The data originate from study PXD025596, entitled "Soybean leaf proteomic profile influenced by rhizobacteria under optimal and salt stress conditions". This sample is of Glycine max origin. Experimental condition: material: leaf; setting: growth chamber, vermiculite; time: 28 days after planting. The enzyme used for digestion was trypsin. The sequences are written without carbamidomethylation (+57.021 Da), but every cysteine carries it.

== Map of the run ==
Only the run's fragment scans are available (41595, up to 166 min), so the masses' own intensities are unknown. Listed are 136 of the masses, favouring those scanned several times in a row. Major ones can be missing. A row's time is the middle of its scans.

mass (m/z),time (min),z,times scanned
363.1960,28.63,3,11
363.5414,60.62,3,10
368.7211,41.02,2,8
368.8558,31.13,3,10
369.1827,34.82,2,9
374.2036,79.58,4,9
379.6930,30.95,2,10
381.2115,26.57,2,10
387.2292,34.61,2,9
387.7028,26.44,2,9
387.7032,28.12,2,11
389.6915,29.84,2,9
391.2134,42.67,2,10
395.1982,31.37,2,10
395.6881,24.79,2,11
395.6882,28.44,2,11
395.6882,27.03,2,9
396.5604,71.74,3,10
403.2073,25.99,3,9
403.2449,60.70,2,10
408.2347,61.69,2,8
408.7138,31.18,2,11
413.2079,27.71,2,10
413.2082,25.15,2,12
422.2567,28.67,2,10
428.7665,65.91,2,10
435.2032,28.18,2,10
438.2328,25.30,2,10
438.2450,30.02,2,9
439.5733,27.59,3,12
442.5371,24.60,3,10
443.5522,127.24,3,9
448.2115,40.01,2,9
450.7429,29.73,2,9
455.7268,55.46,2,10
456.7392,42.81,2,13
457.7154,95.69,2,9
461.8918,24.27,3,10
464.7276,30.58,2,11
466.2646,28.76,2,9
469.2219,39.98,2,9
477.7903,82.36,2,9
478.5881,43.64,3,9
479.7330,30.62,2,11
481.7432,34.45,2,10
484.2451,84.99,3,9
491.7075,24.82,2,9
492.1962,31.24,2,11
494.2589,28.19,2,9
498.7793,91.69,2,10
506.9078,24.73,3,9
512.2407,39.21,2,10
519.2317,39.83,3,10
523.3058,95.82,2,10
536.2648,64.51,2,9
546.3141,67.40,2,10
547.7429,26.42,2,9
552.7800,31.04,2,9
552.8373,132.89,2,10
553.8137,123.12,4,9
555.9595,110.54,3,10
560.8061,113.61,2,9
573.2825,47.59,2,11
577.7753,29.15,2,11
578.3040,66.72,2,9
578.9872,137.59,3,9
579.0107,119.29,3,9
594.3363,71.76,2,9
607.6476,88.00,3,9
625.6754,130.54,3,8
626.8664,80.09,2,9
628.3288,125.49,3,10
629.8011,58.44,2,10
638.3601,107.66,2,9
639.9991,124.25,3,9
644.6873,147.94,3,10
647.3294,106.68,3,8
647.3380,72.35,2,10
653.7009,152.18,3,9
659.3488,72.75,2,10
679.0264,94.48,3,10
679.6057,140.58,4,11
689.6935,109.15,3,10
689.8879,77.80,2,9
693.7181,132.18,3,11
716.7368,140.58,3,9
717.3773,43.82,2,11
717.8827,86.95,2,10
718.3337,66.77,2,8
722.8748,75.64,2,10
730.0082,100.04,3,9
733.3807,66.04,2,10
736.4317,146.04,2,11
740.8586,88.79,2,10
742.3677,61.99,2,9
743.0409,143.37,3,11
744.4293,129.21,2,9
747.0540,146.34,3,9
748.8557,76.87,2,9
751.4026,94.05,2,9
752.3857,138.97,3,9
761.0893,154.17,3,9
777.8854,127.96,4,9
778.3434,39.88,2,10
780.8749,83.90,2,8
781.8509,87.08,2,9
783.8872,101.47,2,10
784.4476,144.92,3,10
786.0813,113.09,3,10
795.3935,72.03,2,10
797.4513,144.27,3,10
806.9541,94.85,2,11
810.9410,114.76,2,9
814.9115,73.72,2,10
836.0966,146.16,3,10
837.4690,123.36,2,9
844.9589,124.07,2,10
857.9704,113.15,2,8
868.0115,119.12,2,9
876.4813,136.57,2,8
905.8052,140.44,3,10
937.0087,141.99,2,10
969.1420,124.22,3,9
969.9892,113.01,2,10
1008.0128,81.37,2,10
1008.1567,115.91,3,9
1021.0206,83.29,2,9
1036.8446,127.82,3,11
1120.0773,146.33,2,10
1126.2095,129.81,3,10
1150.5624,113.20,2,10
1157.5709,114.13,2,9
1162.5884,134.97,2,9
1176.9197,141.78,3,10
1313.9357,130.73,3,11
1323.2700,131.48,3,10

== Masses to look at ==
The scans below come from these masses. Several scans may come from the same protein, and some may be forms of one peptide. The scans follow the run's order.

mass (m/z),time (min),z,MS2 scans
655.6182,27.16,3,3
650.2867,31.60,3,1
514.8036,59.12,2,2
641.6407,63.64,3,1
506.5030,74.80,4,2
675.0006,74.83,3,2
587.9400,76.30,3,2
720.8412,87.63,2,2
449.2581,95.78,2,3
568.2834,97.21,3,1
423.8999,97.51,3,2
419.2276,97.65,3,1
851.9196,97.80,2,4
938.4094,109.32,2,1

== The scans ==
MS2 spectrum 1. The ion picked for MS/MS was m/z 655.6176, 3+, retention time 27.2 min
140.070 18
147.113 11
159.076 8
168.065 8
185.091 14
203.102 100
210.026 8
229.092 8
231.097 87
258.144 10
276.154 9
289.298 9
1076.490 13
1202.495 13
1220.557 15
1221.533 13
Matches:
1. TEASNNQGSGENEENKEK (fairly confident, 90%)
Interpreted peaks:
  147.113 y1
  276.154 y2
  1076.490 y9
  1220.557 y11
  231.097 b2
  258.144 y2-H2O
  203.102 a2
  159.076 int. AS
  229.092 int. NN

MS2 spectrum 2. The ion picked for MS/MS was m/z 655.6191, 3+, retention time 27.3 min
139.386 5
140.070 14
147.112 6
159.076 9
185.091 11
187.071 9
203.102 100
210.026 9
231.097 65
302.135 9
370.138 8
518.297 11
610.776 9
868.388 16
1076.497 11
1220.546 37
The same precursor as scan 1 and at about the same time. The peaks in common include that scan's b2, y1, y9 and y11.
Matches:
1. TEASNNQGSGENEENKEK (fairly confident, 90%)
Interpreted peaks:
  147.112 y1
  518.297 y4
  1076.497 y9
  1220.546 y11
  610.776 y11++
  231.097 b2
  302.135 b3
  203.102 a2
  159.076 int. AS
  187.071 int. GE

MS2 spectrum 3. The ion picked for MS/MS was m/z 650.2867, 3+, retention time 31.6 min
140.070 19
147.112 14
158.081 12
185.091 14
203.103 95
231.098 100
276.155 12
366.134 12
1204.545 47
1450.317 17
Matches:
1. TEASNNQGGAENEENKEK (tentative, 60%)
Interpreted peaks:
  147.112 y1
  276.155 y2
  1204.545 y11
  231.098 b2
  203.103 a2

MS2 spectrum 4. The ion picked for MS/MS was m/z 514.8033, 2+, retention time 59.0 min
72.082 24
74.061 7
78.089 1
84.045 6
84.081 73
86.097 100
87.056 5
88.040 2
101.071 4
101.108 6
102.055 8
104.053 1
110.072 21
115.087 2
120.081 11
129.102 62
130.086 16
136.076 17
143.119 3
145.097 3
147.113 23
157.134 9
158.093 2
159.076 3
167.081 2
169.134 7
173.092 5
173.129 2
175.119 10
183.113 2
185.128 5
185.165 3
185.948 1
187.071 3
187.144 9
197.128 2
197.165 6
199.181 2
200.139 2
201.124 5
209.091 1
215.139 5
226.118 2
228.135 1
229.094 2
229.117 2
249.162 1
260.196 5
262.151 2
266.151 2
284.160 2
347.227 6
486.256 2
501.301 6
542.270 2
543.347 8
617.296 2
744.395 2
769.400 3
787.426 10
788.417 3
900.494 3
Matches:
1. KLDEPVSLK (confident, 99%)
Interpreted peaks:
  147.113 y1
  260.196 y2
  347.227 y3
  543.347 y5
  787.426 y7
  900.494 y8
  486.256 b4
  769.400 b7
  129.102 y1-H2O
  130.086 y1-NH3
  215.139 y4-NH3++
  101.108 a1
  266.151 int. PVS-H2O
  284.160 int. PVS
  72.082 immonium V
  84.045 immonium E-H2O
  84.081 immonium K-NH3
  86.097 immonium L/I
  88.040 immonium D
  102.055 immonium E

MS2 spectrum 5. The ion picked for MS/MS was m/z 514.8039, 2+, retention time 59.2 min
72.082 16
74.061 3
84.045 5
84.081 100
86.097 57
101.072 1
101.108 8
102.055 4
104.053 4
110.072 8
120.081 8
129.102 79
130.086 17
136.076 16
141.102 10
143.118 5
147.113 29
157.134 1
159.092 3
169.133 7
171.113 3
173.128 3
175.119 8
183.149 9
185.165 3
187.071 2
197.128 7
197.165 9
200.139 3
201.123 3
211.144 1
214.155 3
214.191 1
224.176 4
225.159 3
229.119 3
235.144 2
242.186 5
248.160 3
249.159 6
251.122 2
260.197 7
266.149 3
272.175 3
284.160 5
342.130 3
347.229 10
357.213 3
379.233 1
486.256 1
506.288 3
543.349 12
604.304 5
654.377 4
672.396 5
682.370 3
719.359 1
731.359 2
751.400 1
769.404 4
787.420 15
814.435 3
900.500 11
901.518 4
The same precursor as scan 4 and at about the same time. The peaks in common include scan 4's b4, b7, y1, y2, y3, y5, y7 and y8.
Matches:
1. KLDEPVSLK (confident, 99%)
Interpreted peaks:
  147.113 y1
  260.197 y2
  347.229 y3
  543.349 y5
  672.396 y6
  787.420 y7
  900.500 y8
  242.186 b2
  357.213 b3
  486.256 b4
  682.370 b6
  769.404 b7
  129.102 y1-H2O
  130.086 y1-NH3
  654.377 y6-H2O
  224.176 b2-H2O
  225.159 b2-NH3
  751.400 b7-H2O
  101.108 a1
  214.191 a2
  506.288 p-NH3++
  266.149 int. PVS-H2O
  284.160 int. PVS
  342.130 int. DEP
  72.082 immonium V
  84.045 immonium E-H2O
  84.081 immonium K-NH3
  86.097 immonium L/I
  102.055 immonium E

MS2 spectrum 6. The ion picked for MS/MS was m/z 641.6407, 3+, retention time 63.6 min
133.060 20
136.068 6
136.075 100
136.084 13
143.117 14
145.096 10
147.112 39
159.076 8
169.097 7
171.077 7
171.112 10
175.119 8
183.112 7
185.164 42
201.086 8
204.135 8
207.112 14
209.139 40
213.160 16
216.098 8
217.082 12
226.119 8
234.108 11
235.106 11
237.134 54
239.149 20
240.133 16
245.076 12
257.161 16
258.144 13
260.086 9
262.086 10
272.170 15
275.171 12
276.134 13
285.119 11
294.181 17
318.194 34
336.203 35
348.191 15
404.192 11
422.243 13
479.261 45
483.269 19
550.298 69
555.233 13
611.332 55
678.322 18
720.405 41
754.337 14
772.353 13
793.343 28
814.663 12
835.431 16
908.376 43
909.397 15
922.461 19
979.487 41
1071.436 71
Matches:
1. QKAEDEAATGSDGIAGFQK (confident, 99%)
Interpreted peaks:
  147.112 y1
  275.171 y2
  422.243 y3
  479.261 y4
  240.133 y4++
  550.298 y5
  720.405 y7
  835.431 y8
  922.461 y9
  979.487 y10
  257.161 b2
  772.353 b7
  258.144 y2-NH3
  239.149 b2-H2O
  754.337 b7-H2O
  260.086 int. GSD
  276.134 int. AGF
  404.192 int. AGFQ

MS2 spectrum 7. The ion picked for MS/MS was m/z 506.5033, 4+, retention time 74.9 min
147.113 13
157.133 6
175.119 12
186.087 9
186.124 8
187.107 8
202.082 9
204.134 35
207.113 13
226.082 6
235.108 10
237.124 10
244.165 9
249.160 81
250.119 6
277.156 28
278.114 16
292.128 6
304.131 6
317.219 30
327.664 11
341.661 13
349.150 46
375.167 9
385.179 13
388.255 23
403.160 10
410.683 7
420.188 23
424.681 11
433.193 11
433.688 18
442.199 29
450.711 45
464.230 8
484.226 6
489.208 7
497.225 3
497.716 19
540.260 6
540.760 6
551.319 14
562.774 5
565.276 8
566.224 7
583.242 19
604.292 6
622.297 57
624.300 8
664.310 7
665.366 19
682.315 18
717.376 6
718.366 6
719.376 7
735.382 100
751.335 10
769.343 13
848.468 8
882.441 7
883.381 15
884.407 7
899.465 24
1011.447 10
Matches:
1. KDHSDVSNQLYANYAIGK (confident, 99%)
Interpreted peaks:
  147.113 y1
  204.134 y2
  317.219 y3
  388.255 y4
  551.319 y5
  665.366 y6
  899.465 y8
  583.242 b5
  292.128 b5++
  682.315 b6
  341.661 b6++
  769.343 b7
  385.179 b7++
  442.199 b8++
  1011.447 b9
  562.774 b10++
  186.124 y2-H2O
  187.107 y2-NH3
  719.376 y7-NH3
  882.441 y8-NH3
  566.224 b5-NH3
  664.310 b6-H2O
  751.335 b7-H2O
  433.193 b8-H2O++
  433.688 b8-NH3++
  497.225 b9-H2O++
  497.716 b9-NH3++
  349.150 int. YAN
  420.188 int. ANYA

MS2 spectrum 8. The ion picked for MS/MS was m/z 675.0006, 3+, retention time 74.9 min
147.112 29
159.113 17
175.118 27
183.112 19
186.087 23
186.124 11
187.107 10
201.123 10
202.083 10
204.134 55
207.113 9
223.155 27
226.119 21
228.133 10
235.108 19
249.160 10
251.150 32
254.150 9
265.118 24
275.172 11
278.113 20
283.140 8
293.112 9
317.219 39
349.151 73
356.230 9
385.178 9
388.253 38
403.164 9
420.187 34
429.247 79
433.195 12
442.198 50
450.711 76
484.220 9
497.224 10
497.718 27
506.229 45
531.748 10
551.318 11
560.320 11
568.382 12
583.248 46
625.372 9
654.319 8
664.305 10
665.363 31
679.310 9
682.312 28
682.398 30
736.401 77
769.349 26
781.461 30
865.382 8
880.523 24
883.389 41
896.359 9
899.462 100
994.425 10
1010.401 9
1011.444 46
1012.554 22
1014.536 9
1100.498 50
Same neutral mass as scan 7, in a different charge state and at about the same time. Shared peaks include that scan's b9, y1, y2, y3, y4, y5, y6 and y8.
Matches:
1. KDHSDVSNQLYANYAIGK (confident, 99%)
Interpreted peaks:
  147.112 y1
  204.134 y2
  317.219 y3
  159.113 y3++
  388.253 y4
  551.318 y5
  665.363 y6
  736.401 y7
  899.462 y8
  1012.554 y9
  583.248 b5
  682.312 b6
  769.349 b7
  385.178 b7++
  883.389 b8
  442.198 b8++
  1011.444 b9
  506.229 b9++
  186.124 y2-H2O
  187.107 y2-NH3
  226.119 b2-H2O
  664.305 b6-H2O
  865.382 b8-H2O
  433.195 b8-H2O++
  994.425 b9-NH3
  497.224 b9-H2O++
  497.718 b9-NH3++
  654.319 a6
  186.087 int. AN
  202.083 int. SN
  207.113 int. YA-CO
  235.108 int. YA
  278.113 int. NY
  349.151 int. YAN
  420.187 int. ANYA

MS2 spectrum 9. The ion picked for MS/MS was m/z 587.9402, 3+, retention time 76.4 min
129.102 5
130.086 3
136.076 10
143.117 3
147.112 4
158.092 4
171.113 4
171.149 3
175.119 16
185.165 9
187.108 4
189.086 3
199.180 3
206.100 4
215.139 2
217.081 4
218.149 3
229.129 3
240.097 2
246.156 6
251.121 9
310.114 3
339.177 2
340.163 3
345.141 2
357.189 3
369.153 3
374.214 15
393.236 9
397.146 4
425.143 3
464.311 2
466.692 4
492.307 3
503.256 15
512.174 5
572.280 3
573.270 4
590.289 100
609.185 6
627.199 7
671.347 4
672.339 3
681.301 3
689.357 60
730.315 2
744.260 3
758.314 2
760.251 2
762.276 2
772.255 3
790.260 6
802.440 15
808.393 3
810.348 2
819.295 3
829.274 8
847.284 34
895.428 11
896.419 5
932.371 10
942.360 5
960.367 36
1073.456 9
Matches:
1. SDGHDDYGLLVSEQAR (confident, 99%)
Interpreted peaks:
  175.119 y1
  246.156 y2
  374.214 y3
  503.256 y4
  590.289 y5
  689.357 y6
  802.440 y7
  397.146 b4
  512.174 b5
  627.199 b6
  790.260 b7
  847.284 b8
  960.367 b9
  1073.456 b10
  158.092 y1-NH3
  229.129 y2-NH3
  357.189 y3-NH3
  572.280 y5-H2O
  671.347 y6-H2O
  609.185 b6-H2O
  772.255 b7-H2O
  829.274 b8-H2O
  942.360 b9-H2O
  369.153 a4
  819.295 a8
  932.371 a9
  143.117 int. GL-CO
  171.113 int. GL
  187.108 int. VS
  189.086 int. SE-CO
  217.081 int. SE
  310.114 int. DGH
  345.141 int. SEQ
  425.143 int. DGHD
  136.076 immonium Y

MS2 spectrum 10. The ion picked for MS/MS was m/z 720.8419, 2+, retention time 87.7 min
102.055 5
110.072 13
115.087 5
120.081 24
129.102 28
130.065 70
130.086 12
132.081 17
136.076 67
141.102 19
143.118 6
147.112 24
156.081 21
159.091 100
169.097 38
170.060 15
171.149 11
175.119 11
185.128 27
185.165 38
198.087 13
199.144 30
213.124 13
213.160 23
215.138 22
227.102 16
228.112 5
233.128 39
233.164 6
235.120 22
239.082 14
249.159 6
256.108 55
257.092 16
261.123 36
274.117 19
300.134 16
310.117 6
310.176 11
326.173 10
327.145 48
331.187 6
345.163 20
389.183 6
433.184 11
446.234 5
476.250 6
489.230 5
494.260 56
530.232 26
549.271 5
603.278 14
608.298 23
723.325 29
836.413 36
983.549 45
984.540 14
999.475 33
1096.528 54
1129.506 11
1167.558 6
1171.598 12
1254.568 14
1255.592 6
Matches:
1. WSAPYIDNPSYK (confident, 99%)
Interpreted peaks:
  147.112 y1
  310.176 y2
  494.260 y4
  608.298 y5
  723.325 y6
  836.413 y7
  999.475 y8
  1096.528 y9
  1167.558 y10
  274.117 b2
  129.102 y1-H2O
  130.086 y1-NH3
  476.250 y4-H2O
  256.108 b2-H2O
  327.145 b3-H2O
  141.102 int. AP-CO
  169.097 int. AP
  233.128 int. PY-CO
  261.123 int. PY
  489.230 int. PYID
  603.278 int. PYIDN
  136.076 immonium Y
  159.091 immonium W

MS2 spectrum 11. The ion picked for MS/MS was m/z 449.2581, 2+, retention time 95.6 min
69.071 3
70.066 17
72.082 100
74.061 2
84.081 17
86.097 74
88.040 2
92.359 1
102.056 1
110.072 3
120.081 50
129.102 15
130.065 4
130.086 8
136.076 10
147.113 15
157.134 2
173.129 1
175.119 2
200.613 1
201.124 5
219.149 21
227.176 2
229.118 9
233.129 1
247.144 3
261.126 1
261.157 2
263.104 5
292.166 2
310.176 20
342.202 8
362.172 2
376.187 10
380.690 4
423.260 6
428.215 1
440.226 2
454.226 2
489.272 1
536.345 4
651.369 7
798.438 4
Matches:
1. VFDLLYK (confident, 99%)
Interpreted peaks:
  147.113 y1
  310.176 y2
  423.260 y3
  536.345 y4
  651.369 y5
  798.438 y6
  247.144 b2
  362.172 b3
  129.102 y1-H2O
  130.086 y1-NH3
  292.166 y2-H2O
  219.149 a2
  201.124 int. DL-CO
  227.176 int. LL
  229.118 int. DL
  263.104 int. FD
  342.202 int. DLL
  376.187 int. FDL
  489.272 int. FDLL
  72.082 immonium V
  84.081 immonium K-NH3
  86.097 immonium L/I
  88.040 immonium D
  120.081 immonium F
  136.076 immonium Y

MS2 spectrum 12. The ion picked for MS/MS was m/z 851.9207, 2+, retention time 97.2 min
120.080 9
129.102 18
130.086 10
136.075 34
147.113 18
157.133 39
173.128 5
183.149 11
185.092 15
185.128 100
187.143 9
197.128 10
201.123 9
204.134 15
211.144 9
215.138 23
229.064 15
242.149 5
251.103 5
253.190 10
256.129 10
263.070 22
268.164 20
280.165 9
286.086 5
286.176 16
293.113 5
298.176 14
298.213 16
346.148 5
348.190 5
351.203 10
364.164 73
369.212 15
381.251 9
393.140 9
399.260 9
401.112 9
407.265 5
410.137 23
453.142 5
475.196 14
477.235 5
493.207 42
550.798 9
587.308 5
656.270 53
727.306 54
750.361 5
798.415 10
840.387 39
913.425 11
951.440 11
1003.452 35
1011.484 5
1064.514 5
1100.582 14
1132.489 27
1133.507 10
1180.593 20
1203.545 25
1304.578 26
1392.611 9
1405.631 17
Matches:
1. IALTTAEYLAYECGK (confident, 99%)
Interpreted peaks:
  147.113 y1
  204.134 y2
  364.164 y3
  493.207 y4
  656.270 y5
  727.306 y6
  840.387 y7
  1003.452 y8
  1132.489 y9
  1304.578 y11
  1405.631 y12
  185.128 b2
  298.213 b3
  399.260 b4
  129.102 y1-H2O
  130.086 y1-NH3
  475.196 y4-H2O
  381.251 b4-H2O
  157.133 a2
  187.143 int. LT-CO
  197.128 int. LT-H2O
  215.138 int. LT
  268.164 int. ALT-H2O
  286.176 int. ALT
  293.113 int. EY
  348.190 int. YLA
  453.142 int. YEC
  477.235 int. AEYL
  136.075 immonium Y

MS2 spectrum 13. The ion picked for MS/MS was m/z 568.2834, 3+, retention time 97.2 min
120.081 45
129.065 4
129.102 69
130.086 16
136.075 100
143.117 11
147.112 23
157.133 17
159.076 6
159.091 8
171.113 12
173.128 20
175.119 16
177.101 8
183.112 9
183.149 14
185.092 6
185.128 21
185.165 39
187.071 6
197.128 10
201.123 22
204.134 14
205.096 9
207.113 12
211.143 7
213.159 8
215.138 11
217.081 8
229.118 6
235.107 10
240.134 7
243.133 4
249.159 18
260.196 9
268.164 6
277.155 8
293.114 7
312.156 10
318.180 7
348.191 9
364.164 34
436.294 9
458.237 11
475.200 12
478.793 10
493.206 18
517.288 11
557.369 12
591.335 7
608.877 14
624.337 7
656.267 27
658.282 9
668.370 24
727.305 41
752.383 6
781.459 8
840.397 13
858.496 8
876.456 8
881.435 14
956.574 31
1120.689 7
The same neutral mass as scan 12, at another charge and at about the same time. Shared peaks include that scan's b2, y1, y2, y3, y4, y5, y6 and y7.
Matches:
1. IALTTAEYLAYECGK (confident, 99%)
Interpreted peaks:
  147.112 y1
  204.134 y2
  364.164 y3
  493.206 y4
  656.267 y5
  727.305 y6
  840.397 y7
  185.128 b2
  129.102 y1-H2O
  130.086 y1-NH3
  475.200 y4-H2O
  157.133 a2
  348.191 int. YLA
  136.075 immonium Y

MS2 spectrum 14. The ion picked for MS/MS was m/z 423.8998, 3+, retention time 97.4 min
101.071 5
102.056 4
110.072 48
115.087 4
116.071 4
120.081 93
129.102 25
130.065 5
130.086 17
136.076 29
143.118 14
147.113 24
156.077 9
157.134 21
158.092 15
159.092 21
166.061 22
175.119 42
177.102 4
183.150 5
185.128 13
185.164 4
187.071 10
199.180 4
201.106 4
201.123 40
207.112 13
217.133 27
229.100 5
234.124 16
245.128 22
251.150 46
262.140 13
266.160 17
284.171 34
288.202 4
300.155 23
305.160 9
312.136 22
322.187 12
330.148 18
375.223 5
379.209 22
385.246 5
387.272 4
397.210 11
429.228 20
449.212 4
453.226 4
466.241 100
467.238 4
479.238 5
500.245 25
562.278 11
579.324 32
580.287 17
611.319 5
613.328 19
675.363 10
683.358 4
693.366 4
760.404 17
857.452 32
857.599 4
Matches:
1. IADIPFLSEHK (confident, 99%)
Interpreted peaks:
  147.113 y1
  284.171 y2
  207.112 y3++
  500.245 y4
  613.328 y5
  760.404 y6
  857.452 y7
  429.228 y7++
  185.128 b2
  300.155 b3
  129.102 y1-H2O
  130.086 y1-NH3
  266.160 y2-H2O
  157.134 a2
  397.210 int. ADIP
  102.056 immonium E
  110.072 immonium H
  120.081 immonium F

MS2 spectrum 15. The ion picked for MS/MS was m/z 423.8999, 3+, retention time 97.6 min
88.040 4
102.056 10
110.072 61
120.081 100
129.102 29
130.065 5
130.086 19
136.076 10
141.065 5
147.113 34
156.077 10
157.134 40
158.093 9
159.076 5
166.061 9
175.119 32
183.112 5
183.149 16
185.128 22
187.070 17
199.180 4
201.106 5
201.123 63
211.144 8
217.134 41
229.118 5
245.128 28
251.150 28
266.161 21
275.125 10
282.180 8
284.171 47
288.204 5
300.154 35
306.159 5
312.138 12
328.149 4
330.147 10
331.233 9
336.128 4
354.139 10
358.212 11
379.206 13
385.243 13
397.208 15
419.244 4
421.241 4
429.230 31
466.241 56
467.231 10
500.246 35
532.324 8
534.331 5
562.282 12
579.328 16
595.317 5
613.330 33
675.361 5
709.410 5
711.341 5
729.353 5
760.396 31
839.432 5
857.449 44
Same precursor as scan 14 and at about the same time. Shared peaks include scan 14's b3, y1, y2, y4, y5, y6, y7 and y7++.
Matches:
1. IADIPFLSEHK (confident, 99%)
Interpreted peaks:
  147.113 y1
  284.171 y2
  500.246 y4
  613.330 y5
  760.396 y6
  857.449 y7
  429.230 y7++
  185.128 b2
  300.154 b3
  129.102 y1-H2O
  130.086 y1-NH3
  266.161 y2-H2O
  595.317 y5-H2O
  839.432 y7-H2O
  157.134 a2
  159.076 int. AD-CO
  183.112 int. LS-H2O
  183.149 int. IP-CO
  187.070 int. AD
  201.123 int. LS
  211.144 int. IP
  217.134 int. PF-CO
  229.118 int. DI
  245.128 int. PF
  336.128 int. SEH-H2O
  354.139 int. SEH
  358.212 int. IPF
  397.208 int. ADIP
  711.341 int. PFLSEH
  88.040 immonium D
  102.056 immonium E
  110.072 immonium H
  120.081 immonium F

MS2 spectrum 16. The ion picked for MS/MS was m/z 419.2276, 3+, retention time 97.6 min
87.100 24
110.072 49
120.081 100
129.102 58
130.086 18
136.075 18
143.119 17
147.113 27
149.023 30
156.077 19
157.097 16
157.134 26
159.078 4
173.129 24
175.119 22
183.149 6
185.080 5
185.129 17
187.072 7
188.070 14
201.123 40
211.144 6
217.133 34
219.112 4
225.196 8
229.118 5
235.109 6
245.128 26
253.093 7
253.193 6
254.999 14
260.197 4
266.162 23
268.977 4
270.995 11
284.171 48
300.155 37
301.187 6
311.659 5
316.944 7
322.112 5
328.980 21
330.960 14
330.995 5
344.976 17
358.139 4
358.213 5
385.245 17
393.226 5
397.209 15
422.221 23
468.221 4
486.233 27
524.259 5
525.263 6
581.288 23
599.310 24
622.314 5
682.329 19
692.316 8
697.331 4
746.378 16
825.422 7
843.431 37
Matches:
1. IADIPFLSDHK (confident, 99%)
Interpreted peaks:
  147.113 y1
  284.171 y2
  486.233 y4
  599.310 y5
  746.378 y6
  843.431 y7
  422.221 y7++
  185.129 b2
  300.155 b3
  129.102 y1-H2O
  130.086 y1-NH3
  266.162 y2-H2O
  468.221 y4-H2O
  235.109 y4-NH3++
  825.422 y7-H2O
  157.134 a2
  159.078 int. AD-CO
  173.129 int. LS-CO
  183.149 int. IP-CO
  187.072 int. AD
  201.123 int. LS
  211.144 int. IP
  217.133 int. PF-CO
  229.118 int. DI
  245.128 int. PF
  253.093 int. DH
  358.213 int. IPF
  397.209 int. ADIP
  697.331 int. PFLSDH
  110.072 immonium H
  120.081 immonium F

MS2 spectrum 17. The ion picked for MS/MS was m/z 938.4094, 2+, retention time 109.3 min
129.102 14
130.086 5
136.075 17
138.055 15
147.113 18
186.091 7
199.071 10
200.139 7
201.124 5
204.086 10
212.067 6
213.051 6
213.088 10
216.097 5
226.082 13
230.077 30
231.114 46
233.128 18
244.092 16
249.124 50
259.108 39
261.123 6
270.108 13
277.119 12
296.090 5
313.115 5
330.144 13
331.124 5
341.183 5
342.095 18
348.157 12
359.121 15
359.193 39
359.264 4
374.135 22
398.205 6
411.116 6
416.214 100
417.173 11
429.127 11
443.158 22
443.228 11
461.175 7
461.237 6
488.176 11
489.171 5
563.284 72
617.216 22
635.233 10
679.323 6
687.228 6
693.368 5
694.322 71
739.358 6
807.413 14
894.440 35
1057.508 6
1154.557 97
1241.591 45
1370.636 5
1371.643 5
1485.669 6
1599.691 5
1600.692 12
Matches:
1. EFDNESPYSIMFGPDK (confident, 99%)
Interpreted peaks:
  147.113 y1
  359.193 y3
  416.214 y4
  563.284 y5
  694.322 y6
  807.413 y7
  894.440 y8
  1057.508 y9
  1154.557 y10
  1241.591 y11
  1370.636 y12
  1599.691 y14
  277.119 b2
  635.233 b5
  129.102 y1-H2O
  130.086 y1-NH3
  341.183 y3-H2O
  398.205 y4-H2O
  259.108 b2-H2O
  374.135 b3-H2O
  488.176 b4-H2O
  617.216 b5-H2O
  249.124 a2
  201.124 int. SI
  213.088 int. PD
  216.097 int. NE-CO
  226.082 int. NE-H2O
  230.077 int. DN
  233.128 int. PY-CO
  244.092 int. NE
  261.123 int. PY
  270.108 int. GPD
  313.115 int. NES-H2O
  330.144 int. SPY-H2O
  331.124 int. NES
  348.157 int. SPY
  359.121 int. DNE
  461.237 int. PYSI
  136.075 immonium Y
  1371.643 y12 isotope

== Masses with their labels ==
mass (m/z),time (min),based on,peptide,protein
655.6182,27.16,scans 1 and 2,TEASNNQGSGENEENKEK,Calnexin homolog (Q39817)
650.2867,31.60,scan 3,TEASNNQGGAENEENKEK (uncertain),"a variant or close relative of Calnexin homolog (Q39817), if the peptide is right"
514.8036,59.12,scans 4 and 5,KLDEPVSLK,a variant or close relative of Calnexin homolog (Q39817)
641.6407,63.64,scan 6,QKAEDEAATGSDGIAGFQK,a variant or close relative of Calnexin homolog (Q39817)
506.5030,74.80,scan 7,KDHSDVSNQLYANYAIGK,Vacuolar proton pump subunit B (I1L655)
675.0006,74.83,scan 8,KDHSDVSNQLYANYAIGK,Vacuolar proton pump subunit B (I1L655)
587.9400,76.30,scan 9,SDGHDDYGLLVSEQAR,Calnexin homolog (Q39817)
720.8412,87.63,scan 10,WSAPYIDNPSYK,Calnexin homolog (Q39817)
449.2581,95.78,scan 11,VFDLLYK,Calnexin homolog (Q39817)
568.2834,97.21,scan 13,IALTTAEYLAYECGK,Vacuolar proton pump subunit B (I1L655)
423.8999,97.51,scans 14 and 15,IADIPFLSEHK,Calnexin homolog (Q39817)
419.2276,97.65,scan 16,IADIPFLSDHK,a variant or close relative of Calnexin homolog (Q39817)
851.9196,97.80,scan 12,IALTTAEYLAYECGK,Vacuolar proton pump subunit B (I1L655)
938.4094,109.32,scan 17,EFDNESPYSIMFGPDK,Calnexin homolog (Q39817)

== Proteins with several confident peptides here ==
- Scans 1, 2, 4, 5, 6, 9, 10, 11, 14, 15, 16 and 17: 9 peptides of Calnexin homolog (Q39817) or of its close relatives. Scan 3 may belong here too.
- Scans 7, 8, 12 and 13: 2 peptides of Vacuolar proton pump subunit B (LOC100814088, I1L655). These scans cover residues 256-270 and 392-409 of its 489 residues.